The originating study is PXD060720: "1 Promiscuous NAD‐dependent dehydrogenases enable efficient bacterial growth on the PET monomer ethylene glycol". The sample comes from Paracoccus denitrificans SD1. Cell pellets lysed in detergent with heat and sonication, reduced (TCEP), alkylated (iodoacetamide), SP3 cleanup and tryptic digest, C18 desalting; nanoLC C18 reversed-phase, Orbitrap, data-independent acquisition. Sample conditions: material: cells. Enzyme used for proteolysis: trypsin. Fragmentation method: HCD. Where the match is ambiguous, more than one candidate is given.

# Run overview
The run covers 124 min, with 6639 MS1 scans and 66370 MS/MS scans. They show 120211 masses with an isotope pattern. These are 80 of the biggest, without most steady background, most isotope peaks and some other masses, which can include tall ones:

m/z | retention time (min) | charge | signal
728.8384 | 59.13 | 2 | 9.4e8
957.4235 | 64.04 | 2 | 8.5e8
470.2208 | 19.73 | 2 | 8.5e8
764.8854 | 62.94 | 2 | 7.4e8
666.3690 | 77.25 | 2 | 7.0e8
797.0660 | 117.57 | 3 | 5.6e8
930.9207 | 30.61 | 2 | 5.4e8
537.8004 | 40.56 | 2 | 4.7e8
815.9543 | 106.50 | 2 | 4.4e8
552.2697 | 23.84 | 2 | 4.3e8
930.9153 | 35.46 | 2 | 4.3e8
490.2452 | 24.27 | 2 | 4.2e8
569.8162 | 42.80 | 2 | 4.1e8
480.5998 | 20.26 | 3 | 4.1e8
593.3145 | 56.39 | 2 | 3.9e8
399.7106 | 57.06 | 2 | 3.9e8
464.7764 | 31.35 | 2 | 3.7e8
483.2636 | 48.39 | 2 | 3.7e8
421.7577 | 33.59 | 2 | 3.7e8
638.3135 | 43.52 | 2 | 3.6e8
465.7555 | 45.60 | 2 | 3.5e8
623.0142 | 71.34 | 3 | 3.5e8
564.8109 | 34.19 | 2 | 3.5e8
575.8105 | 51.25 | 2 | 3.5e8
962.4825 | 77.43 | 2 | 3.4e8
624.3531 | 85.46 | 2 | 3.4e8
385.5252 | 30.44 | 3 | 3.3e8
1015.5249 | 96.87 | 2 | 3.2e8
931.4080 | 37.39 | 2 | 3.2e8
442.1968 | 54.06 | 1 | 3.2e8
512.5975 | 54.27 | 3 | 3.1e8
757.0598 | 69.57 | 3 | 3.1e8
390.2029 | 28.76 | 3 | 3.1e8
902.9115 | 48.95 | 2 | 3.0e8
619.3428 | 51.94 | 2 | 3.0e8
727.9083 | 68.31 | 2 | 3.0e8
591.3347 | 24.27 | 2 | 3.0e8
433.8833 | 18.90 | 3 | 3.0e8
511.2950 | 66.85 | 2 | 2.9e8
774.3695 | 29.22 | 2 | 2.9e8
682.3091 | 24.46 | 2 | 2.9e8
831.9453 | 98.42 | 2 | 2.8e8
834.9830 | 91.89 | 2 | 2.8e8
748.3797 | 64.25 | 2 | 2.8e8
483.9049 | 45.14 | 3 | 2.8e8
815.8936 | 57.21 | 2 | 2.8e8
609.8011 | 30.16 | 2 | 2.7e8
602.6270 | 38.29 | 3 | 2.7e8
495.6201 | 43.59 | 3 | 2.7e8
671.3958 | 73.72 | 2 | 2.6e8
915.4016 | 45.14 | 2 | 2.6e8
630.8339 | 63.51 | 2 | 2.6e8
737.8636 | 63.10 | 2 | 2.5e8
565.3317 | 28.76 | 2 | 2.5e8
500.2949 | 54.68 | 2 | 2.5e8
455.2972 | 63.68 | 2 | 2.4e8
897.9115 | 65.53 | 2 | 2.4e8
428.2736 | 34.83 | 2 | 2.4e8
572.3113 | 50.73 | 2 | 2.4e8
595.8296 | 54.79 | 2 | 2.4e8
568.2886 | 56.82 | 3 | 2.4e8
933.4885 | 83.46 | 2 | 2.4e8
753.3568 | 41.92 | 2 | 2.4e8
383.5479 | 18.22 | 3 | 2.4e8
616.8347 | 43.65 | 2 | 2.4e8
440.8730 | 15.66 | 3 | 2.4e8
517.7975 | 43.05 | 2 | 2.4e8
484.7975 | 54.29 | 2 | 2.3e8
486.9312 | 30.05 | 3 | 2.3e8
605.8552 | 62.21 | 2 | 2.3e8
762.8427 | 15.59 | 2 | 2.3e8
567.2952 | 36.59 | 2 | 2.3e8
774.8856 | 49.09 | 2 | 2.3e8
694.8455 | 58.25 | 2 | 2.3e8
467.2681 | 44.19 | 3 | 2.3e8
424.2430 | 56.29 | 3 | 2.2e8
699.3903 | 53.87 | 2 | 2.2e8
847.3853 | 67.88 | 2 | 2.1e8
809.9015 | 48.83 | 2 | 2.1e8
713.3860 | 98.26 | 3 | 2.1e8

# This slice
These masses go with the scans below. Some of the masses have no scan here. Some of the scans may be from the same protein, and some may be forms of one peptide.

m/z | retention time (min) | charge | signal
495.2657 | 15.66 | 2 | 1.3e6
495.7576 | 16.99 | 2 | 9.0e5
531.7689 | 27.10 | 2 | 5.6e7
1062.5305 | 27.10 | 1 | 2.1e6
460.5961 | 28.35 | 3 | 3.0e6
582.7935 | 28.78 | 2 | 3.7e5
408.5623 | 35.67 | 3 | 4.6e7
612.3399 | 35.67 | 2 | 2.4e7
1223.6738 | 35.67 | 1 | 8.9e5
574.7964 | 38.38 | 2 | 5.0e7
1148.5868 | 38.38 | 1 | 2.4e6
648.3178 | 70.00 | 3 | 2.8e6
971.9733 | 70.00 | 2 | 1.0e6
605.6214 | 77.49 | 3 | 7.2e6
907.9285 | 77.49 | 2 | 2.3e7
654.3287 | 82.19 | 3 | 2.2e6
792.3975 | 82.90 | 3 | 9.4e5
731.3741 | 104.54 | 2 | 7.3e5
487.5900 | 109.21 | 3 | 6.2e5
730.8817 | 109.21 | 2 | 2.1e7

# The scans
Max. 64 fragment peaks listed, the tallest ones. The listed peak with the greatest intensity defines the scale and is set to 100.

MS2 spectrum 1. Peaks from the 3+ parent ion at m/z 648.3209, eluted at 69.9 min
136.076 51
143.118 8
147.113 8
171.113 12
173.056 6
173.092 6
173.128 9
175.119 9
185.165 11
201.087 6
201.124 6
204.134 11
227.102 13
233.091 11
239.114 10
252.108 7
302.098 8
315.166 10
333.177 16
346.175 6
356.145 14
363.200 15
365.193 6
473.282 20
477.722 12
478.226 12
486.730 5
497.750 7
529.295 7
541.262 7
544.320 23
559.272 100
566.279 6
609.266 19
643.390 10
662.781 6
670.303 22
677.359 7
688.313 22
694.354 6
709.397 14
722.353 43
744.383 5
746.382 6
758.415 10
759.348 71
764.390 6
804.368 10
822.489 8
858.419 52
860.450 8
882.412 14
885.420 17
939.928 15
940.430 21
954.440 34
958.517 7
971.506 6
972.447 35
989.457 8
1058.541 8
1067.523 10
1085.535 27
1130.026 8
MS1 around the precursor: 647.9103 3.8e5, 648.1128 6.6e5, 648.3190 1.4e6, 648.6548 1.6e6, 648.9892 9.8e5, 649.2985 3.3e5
Annotation: 147.113 (y1) | 204.134 (y2) | 333.177 (y3) | 559.272 (y5) | 688.313 (y6) | 759.348 (y7) | 858.419 (y8) | 971.506 (y9) | 1058.541 (y10) | 363.200 (b3) | 478.226 (b4) | 609.266 (b5) | 722.353 (b6) | 885.420 (b7) | 972.447 (b8) | 486.730 (b8(2+)) | 1085.535 (b9) | 315.166 (y3-H2O) | 541.262 (y5-H2O) | 670.303 (y6-H2O) | 346.175 (b3-NH3) | 954.440 (b8-H2O) | 477.722 (b8-H2O(2+)) | 1067.523 (b9-H2O) | 694.354 (a6) | 143.118 (int(VA-CO)) | 171.113 (int(VA)) | 173.092 (int(AE-CO)) | 173.128 (int(SI-CO)) | 201.087 (int(AE)) | 201.124 (int(SI)) | 227.102 (int(EP)) | 356.145 (int(EPE)) | 136.076 (imm(Y))
Candidate: KAYDMIYSIVAEPEEGK
Probability correct: 99%
Competing matches: -
From: Polyribonucleotide nucleotidyltransferase (pnp, A1B5P9)
Another precursor seems to contribute: THPVEISFTATDVAGLAGR (3+, m/z 648.01): 175.119 (y1) | 239.114 (b2) | 473.282 (y5) | 544.320 (y6) | 643.390 (y7) | 677.359 (b6) | 758.415 (y8) | 764.390 (b7)

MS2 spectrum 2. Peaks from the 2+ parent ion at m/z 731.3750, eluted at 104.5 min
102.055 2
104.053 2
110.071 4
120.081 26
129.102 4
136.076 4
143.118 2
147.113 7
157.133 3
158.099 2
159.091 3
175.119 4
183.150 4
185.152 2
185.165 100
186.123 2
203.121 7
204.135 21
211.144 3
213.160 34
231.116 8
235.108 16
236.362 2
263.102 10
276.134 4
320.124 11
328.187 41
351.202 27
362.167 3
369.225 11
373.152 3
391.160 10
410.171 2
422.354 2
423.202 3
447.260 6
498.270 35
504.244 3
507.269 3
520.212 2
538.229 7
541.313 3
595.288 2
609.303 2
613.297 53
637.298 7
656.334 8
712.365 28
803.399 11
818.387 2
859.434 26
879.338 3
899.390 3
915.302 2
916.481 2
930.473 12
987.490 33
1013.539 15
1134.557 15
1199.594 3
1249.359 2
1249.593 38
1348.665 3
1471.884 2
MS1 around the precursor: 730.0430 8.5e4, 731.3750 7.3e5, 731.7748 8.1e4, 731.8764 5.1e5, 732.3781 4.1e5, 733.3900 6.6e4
Annotation: 147.113 (y1) | 204.135 (y2) | 351.202 (y3) | 498.270 (y4) | 613.297 (y5) | 712.365 (y6) | 859.434 (y7) | 930.473 (y8) | 987.490 (y9) | 1134.557 (y10) | 1249.593 (y11) | 1348.665 (y12) | 213.160 (b2) | 328.187 (b3) | 129.102 (y1-H2O) | 186.123 (y2-H2O) | 185.165 (a2) | 235.108 (int(DF-CO)) | 263.102 (int(DF)) | 276.134 (int(FGA)) | 320.124 (int(DFG)) | 391.160 (int(DFGA)) | 410.171 (int(N[Deamidated]FF)) | 423.202 (int(FGAF)) | 120.081 (imm(F))
Candidate: LVDFGAFVN[Deamidated]FFGK
Probability correct: 99%
Competing matches: -
From: Polyribonucleotide nucleotidyltransferase (pnp, A1B5P9)

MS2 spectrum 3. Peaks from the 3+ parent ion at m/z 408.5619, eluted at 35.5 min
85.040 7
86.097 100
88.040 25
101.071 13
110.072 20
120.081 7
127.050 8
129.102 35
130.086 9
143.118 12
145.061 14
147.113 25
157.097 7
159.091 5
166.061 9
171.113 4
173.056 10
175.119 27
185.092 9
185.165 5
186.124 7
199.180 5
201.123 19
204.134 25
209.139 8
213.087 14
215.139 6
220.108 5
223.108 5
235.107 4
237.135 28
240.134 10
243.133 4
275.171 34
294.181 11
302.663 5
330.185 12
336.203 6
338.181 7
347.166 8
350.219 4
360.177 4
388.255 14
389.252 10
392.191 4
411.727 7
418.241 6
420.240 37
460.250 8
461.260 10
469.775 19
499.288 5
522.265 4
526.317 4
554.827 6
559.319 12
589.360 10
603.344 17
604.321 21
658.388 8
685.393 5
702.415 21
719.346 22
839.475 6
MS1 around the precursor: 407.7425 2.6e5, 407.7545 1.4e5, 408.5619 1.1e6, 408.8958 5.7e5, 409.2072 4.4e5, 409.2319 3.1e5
Annotation: 147.113 (y1) | 204.134 (y2) | 275.171 (y3) | 388.255 (y4) | 603.344 (y6) | 702.415 (y7) | 839.475 (y8) | 420.240 (y8(2+)) | 469.775 (y9(2+)) | 526.317 (y10(2+)) | 554.827 (y11(2+)) | 173.056 (b2) | 522.265 (b5) | 129.102 (y1-H2O) | 130.086 (y1-NH3) | 186.124 (y2-H2O) | 499.288 (y5-NH3) | 685.393 (y7-NH3) | 411.727 (y8-NH3(2+)) | 461.260 (y9-NH3(2+)) | 88.040 (a1) | 145.061 (a2) | 143.118 (int(GL-CO)) | 171.113 (int(GL)) | 209.139 (int(VH-CO)) | 237.135 (int(VH)) | 336.203 (int(VHV)) | 350.219 (int(LVH)) | 86.097 (imm(L/I)) | 101.071 (imm(Q)) | 110.072 (imm(H))
Candidate: DGLVHVSQIAGK
Probability correct: 99%
Competing matches: -
From: Polyribonucleotide nucleotidyltransferase (pnp, A1B5P9)

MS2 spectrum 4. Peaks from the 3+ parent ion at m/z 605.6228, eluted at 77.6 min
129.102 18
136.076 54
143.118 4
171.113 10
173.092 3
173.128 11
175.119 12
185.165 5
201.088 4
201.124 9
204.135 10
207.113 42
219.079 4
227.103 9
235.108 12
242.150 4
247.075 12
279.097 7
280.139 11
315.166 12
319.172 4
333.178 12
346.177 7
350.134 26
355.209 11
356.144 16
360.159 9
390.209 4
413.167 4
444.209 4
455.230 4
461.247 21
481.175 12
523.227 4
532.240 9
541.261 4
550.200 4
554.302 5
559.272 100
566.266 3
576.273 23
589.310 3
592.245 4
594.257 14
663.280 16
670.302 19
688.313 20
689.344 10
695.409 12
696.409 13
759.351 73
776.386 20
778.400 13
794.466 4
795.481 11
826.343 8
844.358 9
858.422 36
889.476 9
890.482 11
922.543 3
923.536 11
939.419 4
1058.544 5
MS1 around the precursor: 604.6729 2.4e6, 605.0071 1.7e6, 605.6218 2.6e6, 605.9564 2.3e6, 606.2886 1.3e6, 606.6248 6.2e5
Relative to scan 1, the neutral mass is about 128.09 Da lighter. Shared peaks include that scan's y2, y3, y5, y6, y7, y8 and y10. Moved by the same mass: that scan's b3 to 235.108 (b2 here), b4 to 350.134 (b3 here), b5 to 481.175 (b4 here), b6 to 594.257 (b5 here), b8 to 844.358 (b7 here).
Annotation: 204.135 (y2) | 333.178 (y3) | 559.272 (y5) | 280.139 (y5(2+)) | 688.313 (y6) | 759.351 (y7) | 858.422 (y8) | 1058.544 (y10) | 235.108 (b2) | 350.134 (b3) | 481.175 (b4) | 594.257 (b5) | 844.358 (b7) | 129.102 (y1-H2O) | 315.166 (y3-H2O) | 444.209 (y4-H2O) | 541.261 (y5-H2O) | 670.302 (y6-H2O) | 826.343 (b7-H2O) | 939.419 (b8-H2O) | 207.113 (a2) | 566.266 (a5) | 143.118 (int(VA-CO)) | 171.113 (int(VA)) | 173.092 (int(AE-CO)) | 173.128 (int(SI-CO)) | 201.088 (int(AE)) | 201.124 (int(SI)) | 219.079 (int(DM-CO)) | 227.103 (int(EP)) | 247.075 (int(DM)) | 279.097 (int(YD)) | 356.144 (int(EPE)) | 360.159 (int(DMI)) | 413.167 (int(PEEG)) | 136.076 (imm(Y))
Candidate: AYDMIYSIVAEPEEGK
Probability correct: 99%
Competing matches: -
From: Polyribonucleotide nucleotidyltransferase (pnp, A1B5P9)
Another precursor seems to contribute: KLPDGALVQLSLDAASGR (3+, m/z 604.34): 175.119 (y1) | 319.172 (y3) | 390.209 (y4) | 461.247 (y5) | 576.273 (y6) | 695.409 (b7) | 776.386 (y8) | 889.476 (y9)

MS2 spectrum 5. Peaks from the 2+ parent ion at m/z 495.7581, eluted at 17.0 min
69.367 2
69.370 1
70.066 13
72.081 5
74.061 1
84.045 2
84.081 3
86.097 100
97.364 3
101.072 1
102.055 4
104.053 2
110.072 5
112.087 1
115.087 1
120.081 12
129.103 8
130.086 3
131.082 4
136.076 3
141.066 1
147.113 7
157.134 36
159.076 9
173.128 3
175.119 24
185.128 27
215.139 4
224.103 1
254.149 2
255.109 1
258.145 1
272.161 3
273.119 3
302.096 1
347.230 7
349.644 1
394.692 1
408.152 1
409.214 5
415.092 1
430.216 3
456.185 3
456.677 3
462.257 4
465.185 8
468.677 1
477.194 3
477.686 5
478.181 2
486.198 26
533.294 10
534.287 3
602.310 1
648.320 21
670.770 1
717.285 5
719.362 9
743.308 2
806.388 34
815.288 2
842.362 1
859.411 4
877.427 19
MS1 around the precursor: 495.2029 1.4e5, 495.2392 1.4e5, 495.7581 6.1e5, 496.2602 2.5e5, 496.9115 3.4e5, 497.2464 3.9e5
Annotation: 147.113 (y1) | 347.230 (y3) | 462.257 (y4) | 533.294 (y5) | 648.320 (y6) | 719.362 (y7) | 806.388 (y8) | 877.427 (y9) | 185.128 (b2) | 272.161 (b3) | 129.103 (y1-H2O) | 130.086 (y1-NH3) | 258.145 (y5-H2O(2+)) | 394.692 (y8-H2O(2+)) | 859.411 (y9-H2O) | 430.216 (y9-H2O(2+)) | 254.149 (b3-H2O) | 157.134 (a2) | 131.082 (int(AS-CO)) | 141.066 (int(AS-H2O)) | 159.076 (int(AS)) | 302.096 (int(N[Deamidated]AD)) | 84.081 (imm(K-NH3)) | 86.097 (imm(L/I))
Candidate: IASAN[Deamidated]ADSIK
Probability correct: 99%
Competing matches: -
From: Polyribonucleotide nucleotidyltransferase (pnp, A1B5P9)

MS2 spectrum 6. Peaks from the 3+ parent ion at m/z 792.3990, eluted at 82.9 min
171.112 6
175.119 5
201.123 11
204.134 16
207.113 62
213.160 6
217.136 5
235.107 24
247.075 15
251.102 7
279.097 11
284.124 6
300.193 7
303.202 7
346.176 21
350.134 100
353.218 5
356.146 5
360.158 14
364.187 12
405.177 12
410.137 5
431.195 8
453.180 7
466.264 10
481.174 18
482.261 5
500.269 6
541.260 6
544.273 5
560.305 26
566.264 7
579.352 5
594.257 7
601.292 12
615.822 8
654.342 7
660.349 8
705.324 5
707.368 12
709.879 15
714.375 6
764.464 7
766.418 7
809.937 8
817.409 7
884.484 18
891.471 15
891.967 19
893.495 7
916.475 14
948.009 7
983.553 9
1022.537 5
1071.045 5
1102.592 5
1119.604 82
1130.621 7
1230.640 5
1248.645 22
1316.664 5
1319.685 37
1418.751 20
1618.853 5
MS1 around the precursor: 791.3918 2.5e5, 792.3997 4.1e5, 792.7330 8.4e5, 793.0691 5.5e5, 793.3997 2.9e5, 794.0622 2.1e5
Compared with scan 4, the neutral mass is about 560.33 Da heavier. The peaks in common include that scan's b2, b3, b4, b5 and y2. Moved by the same mass, divided by the ion's charge: that scan's y5 to 1119.604 (y10 here), y5(2+) to 560.305 (y10(2+) here), y6 to 1248.645 (y11 here), y7 to 1319.685 (y12 here), y8 to 1418.751 (y13 here).
Annotation: 204.134 (y2) | 303.202 (y3) | 466.264 (y4) | 579.352 (y5) | 764.464 (y7) | 1119.604 (y10) | 560.305 (y10(2+)) | 1248.645 (y11) | 1319.685 (y12) | 660.349 (y12(2+)) | 1418.751 (y13) | 709.879 (y13(2+)) | 766.418 (y14(2+)) | 1618.853 (y15) | 809.937 (y15(2+)) | 891.471 (y16(2+)) | 948.009 (y17(2+)) | 1071.045 (y19(2+)) | 235.107 (b2) | 350.134 (b3) | 481.174 (b4) | 594.257 (b5) | 1230.640 (y11-H2O) | 615.822 (y11-H2O(2+)) | 207.113 (a2) | 453.180 (a4) | 566.264 (a5) | 171.112 (int(VA)) | 201.123 (int(SI)) | 213.160 (int(IV)) | 247.075 (int(DM)) | 251.102 (int(YS)) | 279.097 (int(YD)) | 300.193 (int(SIV)) | 346.176 (int(IYS-H2O)) | 356.146 (int(EPE)) | 360.158 (int(DMI)) | 364.187 (int(IYS)) | 410.137 (int(YDM)) | 541.260 (int(PEEGK)) | 654.342 (int(PEEGKI)) | 891.967 (y16(2+) M+1)
Candidate: AYDMIYSIVAEPEEGKIYVGK
Probability correct: 99%
Competing matches: -
From: Polyribonucleotide nucleotidyltransferase (pnp, A1B5P9)

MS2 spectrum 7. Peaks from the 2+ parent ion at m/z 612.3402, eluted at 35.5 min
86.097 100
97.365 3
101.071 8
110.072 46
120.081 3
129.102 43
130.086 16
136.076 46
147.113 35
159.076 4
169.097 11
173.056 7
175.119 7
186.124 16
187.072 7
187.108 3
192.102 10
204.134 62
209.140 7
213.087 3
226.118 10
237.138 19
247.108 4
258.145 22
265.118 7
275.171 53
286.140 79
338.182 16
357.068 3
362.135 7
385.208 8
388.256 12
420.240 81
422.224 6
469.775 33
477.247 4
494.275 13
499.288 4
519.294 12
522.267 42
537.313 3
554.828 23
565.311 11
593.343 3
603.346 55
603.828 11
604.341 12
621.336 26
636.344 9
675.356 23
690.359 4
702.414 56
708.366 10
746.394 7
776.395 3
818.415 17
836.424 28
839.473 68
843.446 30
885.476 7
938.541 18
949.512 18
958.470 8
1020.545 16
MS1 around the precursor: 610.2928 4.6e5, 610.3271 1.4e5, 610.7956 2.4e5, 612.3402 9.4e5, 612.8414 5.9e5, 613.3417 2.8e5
Same neutral mass as scan 3, at another charge and at about the same time. The peaks in common include that scan's y3, y4, y6, y7, y8, y8(2+), y9(2+) and y11(2+).
Annotation: 147.113 (y1) | 204.134 (y2) | 275.171 (y3) | 388.256 (y4) | 603.346 (y6) | 702.414 (y7) | 839.473 (y8) | 420.240 (y8(2+)) | 938.541 (y9) | 469.775 (y9(2+)) | 554.828 (y11(2+)) | 173.056 (b2) | 286.140 (b3) | 385.208 (b4) | 522.267 (b5) | 621.336 (b6) | 708.366 (b7) | 836.424 (b8) | 949.512 (b9) | 1020.545 (b10) | 129.102 (y1-H2O) | 130.086 (y1-NH3) | 186.124 (y2-H2O) | 187.108 (y2-NH3) | 499.288 (y5-NH3) | 690.359 (b7-H2O) | 818.415 (b8-H2O) | 258.145 (a3) | 494.275 (a5) | 593.343 (a6) | 603.828 (precursor-NH3(2+)) | 86.097 (imm(L/I)) | 101.071 (imm(Q)) | 110.072 (imm(H))
Candidate: DGLVHVSQIAGK
Probability correct: 99%
Competing matches: -
From: Polyribonucleotide nucleotidyltransferase (pnp, A1B5P9)

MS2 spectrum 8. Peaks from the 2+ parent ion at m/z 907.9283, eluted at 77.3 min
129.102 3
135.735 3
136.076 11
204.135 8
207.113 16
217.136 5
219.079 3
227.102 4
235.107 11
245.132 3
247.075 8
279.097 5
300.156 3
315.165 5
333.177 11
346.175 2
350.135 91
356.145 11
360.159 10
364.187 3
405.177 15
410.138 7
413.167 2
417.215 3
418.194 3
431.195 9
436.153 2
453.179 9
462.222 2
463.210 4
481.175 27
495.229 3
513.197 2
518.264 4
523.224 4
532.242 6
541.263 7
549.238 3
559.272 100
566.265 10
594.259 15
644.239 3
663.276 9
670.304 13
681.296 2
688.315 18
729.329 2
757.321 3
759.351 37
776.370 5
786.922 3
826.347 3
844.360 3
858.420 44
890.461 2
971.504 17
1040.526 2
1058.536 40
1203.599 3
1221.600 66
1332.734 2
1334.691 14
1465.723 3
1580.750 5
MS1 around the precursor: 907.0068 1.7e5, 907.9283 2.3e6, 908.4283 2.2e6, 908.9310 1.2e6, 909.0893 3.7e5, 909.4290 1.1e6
Same neutral mass as scan 4, at another charge and at about the same time. The peaks in common include scan 4's b7, y2, y3, y5, y6, y7, y8 and y10.
Annotation: 204.135 (y2) | 333.177 (y3) | 462.222 (y4) | 559.272 (y5) | 688.315 (y6) | 759.351 (y7) | 858.420 (y8) | 971.504 (y9) | 1058.536 (y10) | 1221.600 (y11) | 1334.691 (y12) | 1465.723 (y13) | 1580.750 (y14) | 235.107 (b2) | 350.135 (b3) | 481.175 (b4) | 594.259 (b5) | 757.321 (b6) | 844.360 (b7) | 129.102 (y1-H2O) | 315.165 (y3-H2O) | 541.263 (y5-H2O) | 670.304 (y6-H2O) | 1040.526 (y10-H2O) | 1203.599 (y11-H2O) | 826.347 (b7-H2O) | 207.113 (a2) | 453.179 (a4) | 566.265 (a5) | 729.329 (a6) | 217.136 (int(MI-CO)) | 219.079 (int(DM-CO)) | 227.102 (int(EP)) | 245.132 (int(MI)) | 247.075 (int(DM)) | 279.097 (int(YD)) | 300.156 (int(VAE)) | 346.175 (int(IYS-H2O)) | 356.145 (int(EPE)) | 360.159 (int(DMI)) | 364.187 (int(IYS)) | 410.138 (int(YDM)) | 413.167 (int(PEEG)) | 495.229 (int(MIYS)) | 523.224 (int(YDMI)) | 136.076 (imm(Y))
Candidate: AYDMIYSIVAEPEEGK
Probability correct: 99%
Competing matches: -
From: Polyribonucleotide nucleotidyltransferase (pnp, A1B5P9)

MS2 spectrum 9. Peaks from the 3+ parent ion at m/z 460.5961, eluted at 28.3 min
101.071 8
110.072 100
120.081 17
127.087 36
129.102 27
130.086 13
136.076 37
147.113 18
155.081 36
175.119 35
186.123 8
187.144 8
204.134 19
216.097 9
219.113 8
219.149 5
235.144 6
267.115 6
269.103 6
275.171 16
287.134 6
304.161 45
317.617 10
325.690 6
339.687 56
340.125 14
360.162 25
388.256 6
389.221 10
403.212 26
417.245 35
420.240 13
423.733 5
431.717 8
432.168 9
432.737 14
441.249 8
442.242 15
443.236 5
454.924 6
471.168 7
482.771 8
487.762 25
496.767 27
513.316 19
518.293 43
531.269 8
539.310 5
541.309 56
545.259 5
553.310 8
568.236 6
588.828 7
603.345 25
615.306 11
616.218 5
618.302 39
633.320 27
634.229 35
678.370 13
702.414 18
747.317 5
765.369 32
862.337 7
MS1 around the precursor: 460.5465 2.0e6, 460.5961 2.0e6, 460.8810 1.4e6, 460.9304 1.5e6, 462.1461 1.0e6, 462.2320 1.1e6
Against scan 7, the neutral mass is about 156.10 Da heavier. Shared peaks include scan 7's y1, y2, y3, y4, y6, y7 and y8(2+). Moved by the same mass: scan 7's b3 to 442.242 (b4 here), b4 to 541.309 (b5 here), b5 to 678.370 (b6 here).
Annotation: 147.113 (y1) | 204.134 (y2) | 275.171 (y3) | 388.256 (y4) | 603.345 (y6) | 702.414 (y7) | 420.240 (y8(2+)) | 442.242 (b4) | 541.309 (b5) | 678.370 (b6) | 339.687 (b6(2+)) | 389.221 (b7(2+)) | 432.737 (b8(2+)) | 496.767 (b9(2+)) | 553.310 (b10(2+)) | 588.828 (b11(2+)) | 129.102 (y1-H2O) | 130.086 (y1-NH3) | 186.123 (y2-H2O) | 423.733 (b8-H2O(2+)) | 487.762 (b9-H2O(2+)) | 513.316 (a5) | 454.924 (precursor-NH3(3+)) | 101.071 (imm(Q)) | 110.072 (imm(H))
Candidate: RDGLVHVSQIAGK
Probability correct: 99%
Competing matches: -
From: Polyribonucleotide nucleotidyltransferase (pnp, A1B5P9)
Another precursor seems to contribute: YMHSDIDTIER (3+, m/z 460.55): 175.119 (y1) | 304.161 (y2) | 417.245 (y3) | 432.168 (b3) | 518.293 (y4) | 633.320 (y5) | 634.229 (b5) | 747.317 (b6) | 862.337 (b7)

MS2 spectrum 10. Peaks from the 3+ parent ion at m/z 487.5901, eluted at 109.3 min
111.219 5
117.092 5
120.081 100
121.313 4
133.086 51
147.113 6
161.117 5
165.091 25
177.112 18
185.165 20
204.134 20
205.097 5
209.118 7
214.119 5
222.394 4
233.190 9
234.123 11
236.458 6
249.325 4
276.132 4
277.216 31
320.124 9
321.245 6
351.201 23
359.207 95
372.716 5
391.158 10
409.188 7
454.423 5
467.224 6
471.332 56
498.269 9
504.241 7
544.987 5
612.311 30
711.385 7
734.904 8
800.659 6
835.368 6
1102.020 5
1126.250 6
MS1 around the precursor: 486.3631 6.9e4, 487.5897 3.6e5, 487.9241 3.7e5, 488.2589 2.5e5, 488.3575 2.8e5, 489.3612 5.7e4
Compared with scan 2, this peptide measures about 0.99 Da lighter. Shared peaks include that scan's y1, y2, y3 and y4. Moved by the same mass: that scan's y5 to 612.311, y6 to 711.385.
Annotation: 147.113 (y1) | 204.134 (y2) | 351.201 (y3) | 498.269 (y4) | 612.311 (y5) | 711.385 (y6) | 185.165 (a2) | 276.132 (int(FGA)) | 320.124 (int(DFG)) | 391.158 (int(DFGA)) | 409.188 (int(NFF)) | 120.081 (imm(F))
Candidate: LVDFGAFVNFFGK
Probability correct: 99%
Competing matches: -
From: Polyribonucleotide nucleotidyltransferase (pnp, A1B5P9)

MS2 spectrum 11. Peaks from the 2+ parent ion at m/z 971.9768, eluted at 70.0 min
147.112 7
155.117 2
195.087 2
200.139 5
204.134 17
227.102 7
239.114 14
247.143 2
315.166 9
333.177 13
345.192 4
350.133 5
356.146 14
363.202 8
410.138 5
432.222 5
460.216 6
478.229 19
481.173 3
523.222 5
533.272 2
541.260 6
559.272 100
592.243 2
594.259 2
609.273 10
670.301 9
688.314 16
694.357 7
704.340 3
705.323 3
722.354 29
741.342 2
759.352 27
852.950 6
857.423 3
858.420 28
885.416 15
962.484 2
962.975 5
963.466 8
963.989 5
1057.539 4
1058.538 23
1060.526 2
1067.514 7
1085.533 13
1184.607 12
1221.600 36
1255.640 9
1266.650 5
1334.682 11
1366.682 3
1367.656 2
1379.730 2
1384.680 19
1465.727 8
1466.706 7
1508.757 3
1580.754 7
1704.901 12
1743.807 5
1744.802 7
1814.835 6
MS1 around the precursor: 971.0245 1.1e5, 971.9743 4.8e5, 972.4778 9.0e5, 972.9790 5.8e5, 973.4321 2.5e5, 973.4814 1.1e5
The same neutral mass as scan 1, at another charge and at about the same time. The peaks in common include that scan's y1, y2, y3, y5, y6, y7, y8 and y10.
Annotation: 147.112 (y1) | 204.134 (y2) | 333.177 (y3) | 559.272 (y5) | 688.314 (y6) | 759.352 (y7) | 858.420 (y8) | 1058.538 (y10) | 1221.600 (y11) | 1334.682 (y12) | 1465.727 (y13) | 1580.754 (y14) | 1743.807 (y15) | 1814.835 (y16) | 200.139 (b2) | 363.202 (b3) | 478.229 (b4) | 609.273 (b5) | 722.354 (b6) | 885.416 (b7) | 1085.533 (b9) | 1184.607 (b10) | 1255.640 (b11) | 1384.680 (b12) | 315.166 (y3-H2O) | 541.260 (y5-H2O) | 670.301 (y6-H2O) | 741.342 (y7-H2O) | 345.192 (b3-H2O) | 460.216 (b4-H2O) | 592.243 (b5-NH3) | 704.340 (b6-H2O) | 705.323 (b6-NH3) | 1067.514 (b9-H2O) | 1366.682 (b12-H2O) | 1367.656 (b12-NH3) | 694.357 (a6) | 857.423 (a7) | 1057.539 (a9) | 962.975 (precursor-H2O(2+)) | 963.466 (precursor-NH3(2+)) | 227.102 (int(EP)) | 350.133 (int(AYD)) | 356.146 (int(EPE)) | 410.138 (int(YDM)) | 481.173 (int(AYDM)) | 523.222 (int(YDMI)) | 1744.802 (y15 M+1)
Candidate: KAYDMIYSIVAEPEEGK
Probability correct: 99%
Competing matches: -
From: Polyribonucleotide nucleotidyltransferase (pnp, A1B5P9)

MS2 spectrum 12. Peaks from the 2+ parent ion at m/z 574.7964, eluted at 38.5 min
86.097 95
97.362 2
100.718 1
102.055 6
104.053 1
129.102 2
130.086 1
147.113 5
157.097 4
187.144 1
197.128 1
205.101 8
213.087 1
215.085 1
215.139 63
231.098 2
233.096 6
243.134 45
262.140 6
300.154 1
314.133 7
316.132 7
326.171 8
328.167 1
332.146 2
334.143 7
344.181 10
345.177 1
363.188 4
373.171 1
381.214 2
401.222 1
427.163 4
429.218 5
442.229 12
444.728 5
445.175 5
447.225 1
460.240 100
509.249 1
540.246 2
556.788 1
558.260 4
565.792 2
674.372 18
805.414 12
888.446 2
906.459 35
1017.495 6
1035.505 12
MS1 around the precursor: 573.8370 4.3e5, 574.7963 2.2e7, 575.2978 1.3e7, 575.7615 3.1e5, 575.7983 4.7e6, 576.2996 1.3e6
Annotation: 147.113 (y1) | 262.140 (y2) | 363.188 (y3) | 460.240 (y4) | 674.372 (y6) | 805.414 (y7) | 906.459 (y8) | 1035.505 (y9) | 243.134 (b2) | 344.181 (b3) | 129.102 (y1-H2O) | 130.086 (y1-NH3) | 345.177 (y3-H2O) | 442.229 (y4-H2O) | 888.446 (y8-H2O) | 444.728 (y8-H2O(2+)) | 1017.495 (y9-H2O) | 509.249 (y9-H2O(2+)) | 326.171 (b3-H2O) | 558.260 (b5-H2O) | 215.139 (a2) | 565.792 (precursor-H2O(2+)) | 205.101 (int(TM-CO)) | 213.087 (int(ET-H2O)) | 215.085 (int(TM-H2O)) | 231.098 (int(ET)) | 233.096 (int(TM)) | 314.133 (int(PTD)) | 316.132 (int(TMT-H2O)) | 334.143 (int(TMT)) | 447.225 (int(TMTI)) | 86.097 (imm(L/I)) | 102.055 (imm(E)) | 104.053 (imm(M))
Candidate: IETMTIPTDK
Probability correct: 99%
Competing matches: -
From: Polyribonucleotide nucleotidyltransferase (pnp, A1B5P9)

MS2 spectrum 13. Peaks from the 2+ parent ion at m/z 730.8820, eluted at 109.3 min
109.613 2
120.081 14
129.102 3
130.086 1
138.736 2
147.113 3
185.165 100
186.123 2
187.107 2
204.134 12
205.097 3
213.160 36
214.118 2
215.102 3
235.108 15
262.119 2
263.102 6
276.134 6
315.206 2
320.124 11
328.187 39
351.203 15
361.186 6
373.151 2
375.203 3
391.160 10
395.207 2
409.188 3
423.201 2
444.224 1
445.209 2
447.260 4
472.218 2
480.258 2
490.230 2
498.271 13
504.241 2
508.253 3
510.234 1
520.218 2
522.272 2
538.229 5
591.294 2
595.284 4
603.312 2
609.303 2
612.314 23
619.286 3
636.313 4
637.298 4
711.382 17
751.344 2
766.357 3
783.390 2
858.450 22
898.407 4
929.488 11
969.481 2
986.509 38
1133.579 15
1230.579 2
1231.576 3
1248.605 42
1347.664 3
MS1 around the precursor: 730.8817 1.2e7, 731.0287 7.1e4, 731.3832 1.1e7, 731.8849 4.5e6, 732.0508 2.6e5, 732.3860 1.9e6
Same neutral mass as scan 10, at another charge and at about the same time. Shared peaks include that scan's y1, y2, y3, y4, y5 and y6.
Annotation: 147.113 (y1) | 204.134 (y2) | 351.203 (y3) | 498.271 (y4) | 612.314 (y5) | 711.382 (y6) | 858.450 (y7) | 929.488 (y8) | 986.509 (y9) | 1133.579 (y10) | 1248.605 (y11) | 1347.664 (y12) | 213.160 (b2) | 328.187 (b3) | 603.312 (b6) | 129.102 (y1-H2O) | 130.086 (y1-NH3) | 186.123 (y2-H2O) | 187.107 (y2-NH3) | 480.258 (y4-H2O) | 595.284 (y5-NH3) | 969.481 (y9-NH3) | 1231.576 (y11-NH3) | 185.165 (a2) | 205.097 (int(FG)) | 214.118 (int(VN)) | 215.102 (int(VD)) | 235.108 (int(DF-CO)) | 262.119 (int(NF)) | 263.102 (int(DF)) | 276.134 (int(FGA)) | 320.124 (int(DFG)) | 361.186 (int(FVN)) | 375.203 (int(GAFV)) | 391.160 (int(DFGA)) | 409.188 (int(NFF)) | 423.201 (int(FGAF)) | 508.253 (int(FVNF)) | 120.081 (imm(F))
Candidate: LVDFGAFVNFFGK
Probability correct: 99%
Competing matches: -
From: Polyribonucleotide nucleotidyltransferase (pnp, A1B5P9)

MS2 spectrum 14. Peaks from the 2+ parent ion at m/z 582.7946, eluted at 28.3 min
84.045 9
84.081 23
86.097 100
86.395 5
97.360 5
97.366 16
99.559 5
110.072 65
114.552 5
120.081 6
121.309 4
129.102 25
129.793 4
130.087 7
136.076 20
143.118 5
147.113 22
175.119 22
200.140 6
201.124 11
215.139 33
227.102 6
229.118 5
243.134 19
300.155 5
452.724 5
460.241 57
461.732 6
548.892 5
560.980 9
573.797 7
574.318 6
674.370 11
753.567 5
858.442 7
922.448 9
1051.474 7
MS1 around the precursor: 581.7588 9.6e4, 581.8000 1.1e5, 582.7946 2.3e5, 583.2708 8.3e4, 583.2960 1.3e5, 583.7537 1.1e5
Compared with scan 12, the neutral mass is about 16.00 Da heavier. The peaks in common include that scan's b2, y1, y4 and y6. Moved by the same mass: that scan's y8 to 922.448.
Annotation: 147.113 (y1) | 460.241 (y4) | 674.370 (y6) | 922.448 (y8) | 461.732 (y8(2+)) | 243.134 (b2) | 129.102 (y1-H2O) | 130.087 (y1-NH3) | 452.724 (y8-H2O(2+)) | 215.139 (a2) | 84.045 (imm(E-H2O)) | 84.081 (imm(K-NH3)) | 86.097 (imm(L/I))
Candidate: IETM[Oxidation]TIPTDK
Probability correct: 90%
Competing matches: -
From: Polyribonucleotide nucleotidyltransferase (pnp, A1B5P9)

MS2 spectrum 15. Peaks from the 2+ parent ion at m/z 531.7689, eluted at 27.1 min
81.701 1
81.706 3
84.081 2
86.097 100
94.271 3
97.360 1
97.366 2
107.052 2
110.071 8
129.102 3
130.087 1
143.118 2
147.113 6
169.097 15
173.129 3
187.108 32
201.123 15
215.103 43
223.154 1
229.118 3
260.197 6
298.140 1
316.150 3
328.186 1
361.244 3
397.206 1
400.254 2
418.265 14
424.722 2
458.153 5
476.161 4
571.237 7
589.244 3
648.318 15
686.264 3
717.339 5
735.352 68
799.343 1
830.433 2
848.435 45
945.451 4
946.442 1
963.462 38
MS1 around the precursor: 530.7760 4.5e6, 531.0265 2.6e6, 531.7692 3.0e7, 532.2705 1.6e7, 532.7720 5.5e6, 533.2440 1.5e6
Annotation: 147.113 (y1) | 260.197 (y2) | 361.244 (y3) | 418.265 (y4) | 648.318 (y6) | 735.352 (y7) | 848.435 (y8) | 424.722 (y8(2+)) | 963.462 (y9) | 215.103 (b2) | 328.186 (b3) | 129.102 (y1-H2O) | 130.087 (y1-NH3) | 400.254 (y4-H2O) | 316.150 (y6-NH3(2+)) | 717.339 (y7-H2O) | 830.433 (y8-H2O) | 945.451 (y9-H2O) | 946.442 (y9-NH3) | 397.206 (b4-H2O) | 187.108 (a2) | 173.129 (int(IS-CO)) | 201.123 (int(IS)) | 229.118 (int(DI)) | 84.081 (imm(K-NH3)) | 86.097 (imm(L/I))
Candidate: VDISDDGTIK
Probability correct: 99%
Competing matches: -
From: Polyribonucleotide nucleotidyltransferase (pnp, A1B5P9)

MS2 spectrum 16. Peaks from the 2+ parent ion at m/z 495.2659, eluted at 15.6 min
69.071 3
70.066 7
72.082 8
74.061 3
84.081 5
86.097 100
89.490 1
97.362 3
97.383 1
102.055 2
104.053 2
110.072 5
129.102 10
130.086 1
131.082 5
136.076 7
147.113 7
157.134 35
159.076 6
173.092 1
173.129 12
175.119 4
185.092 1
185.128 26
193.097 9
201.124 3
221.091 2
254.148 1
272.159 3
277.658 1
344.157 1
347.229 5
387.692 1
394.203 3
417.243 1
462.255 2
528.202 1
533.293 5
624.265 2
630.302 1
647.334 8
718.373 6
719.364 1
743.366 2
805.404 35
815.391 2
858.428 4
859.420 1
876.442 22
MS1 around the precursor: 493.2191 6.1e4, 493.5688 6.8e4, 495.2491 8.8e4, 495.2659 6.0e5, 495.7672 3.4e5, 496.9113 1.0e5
Relative to scan 5, this peptide measures about 0.98 Da lighter. The peaks in common include that scan's b2, b3, y1, y3, y4 and y5. Shifted by that mass: scan 5's y6 to 647.334, y7 to 718.373, y8 to 805.404, y9 to 876.442.
Annotation: 147.113 (y1) | 347.229 (y3) | 462.255 (y4) | 533.293 (y5) | 647.334 (y6) | 718.373 (y7) | 805.404 (y8) | 876.442 (y9) | 185.128 (b2) | 272.159 (b3) | 129.102 (y1-H2O) | 130.086 (y1-NH3) | 394.203 (y8-H2O(2+)) | 858.428 (y9-H2O) | 859.420 (y9-NH3) | 254.148 (b3-H2O) | 157.134 (a2) | 131.082 (int(AS-CO)) | 159.076 (int(AS)) | 173.129 (int(SI-CO)) | 201.124 (int(SI)) | 344.157 (int(ASAN)) | 84.081 (imm(K-NH3)) | 86.097 (imm(L/I))
Candidate: IASANADSIK
Probability correct: 95%
Competing matches: -
From: Polyribonucleotide nucleotidyltransferase (pnp, A1B5P9)

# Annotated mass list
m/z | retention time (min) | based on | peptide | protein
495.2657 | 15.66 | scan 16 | IASANADSIK | pnp
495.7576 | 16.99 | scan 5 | IASAN[Deamidated]ADSIK | pnp
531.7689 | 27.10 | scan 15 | VDISDDGTIK | pnp
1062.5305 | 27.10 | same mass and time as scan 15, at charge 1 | VDISDDGTIK | pnp
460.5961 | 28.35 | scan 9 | RDGLVHVSQIAGK | pnp
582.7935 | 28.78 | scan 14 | IETM[Oxidation]TIPTDK | pnp
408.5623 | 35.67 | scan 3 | DGLVHVSQIAGK | pnp
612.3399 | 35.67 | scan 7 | DGLVHVSQIAGK | pnp
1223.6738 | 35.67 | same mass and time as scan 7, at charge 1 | DGLVHVSQIAGK | pnp
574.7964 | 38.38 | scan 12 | IETMTIPTDK | pnp
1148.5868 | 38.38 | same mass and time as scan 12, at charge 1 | IETMTIPTDK | pnp
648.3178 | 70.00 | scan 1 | KAYDMIYSIVAEPEEGK | pnp
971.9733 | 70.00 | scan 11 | KAYDMIYSIVAEPEEGK | pnp
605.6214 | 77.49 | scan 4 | AYDMIYSIVAEPEEGK | pnp
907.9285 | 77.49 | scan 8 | AYDMIYSIVAEPEEGK | pnp
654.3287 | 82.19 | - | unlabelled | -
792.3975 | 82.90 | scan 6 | AYDMIYSIVAEPEEGKIYVGK | pnp
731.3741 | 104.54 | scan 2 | LVDFGAFVN[Deamidated]FFGK | pnp
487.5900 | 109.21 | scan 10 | LVDFGAFVNFFGK | pnp
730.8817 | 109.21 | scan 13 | LVDFGAFVNFFGK | pnp

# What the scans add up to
- Scans 1, 2, 3, 4, 5, 6, 7, 8, 9, 10, 11, 12, 13, 14, 15 and 16: 9 peptides of Polyribonucleotide nucleotidyltransferase (pnp, A1B5P9). These scans cover residues 559-568, 591-632 and 636-661 of its 715 residues.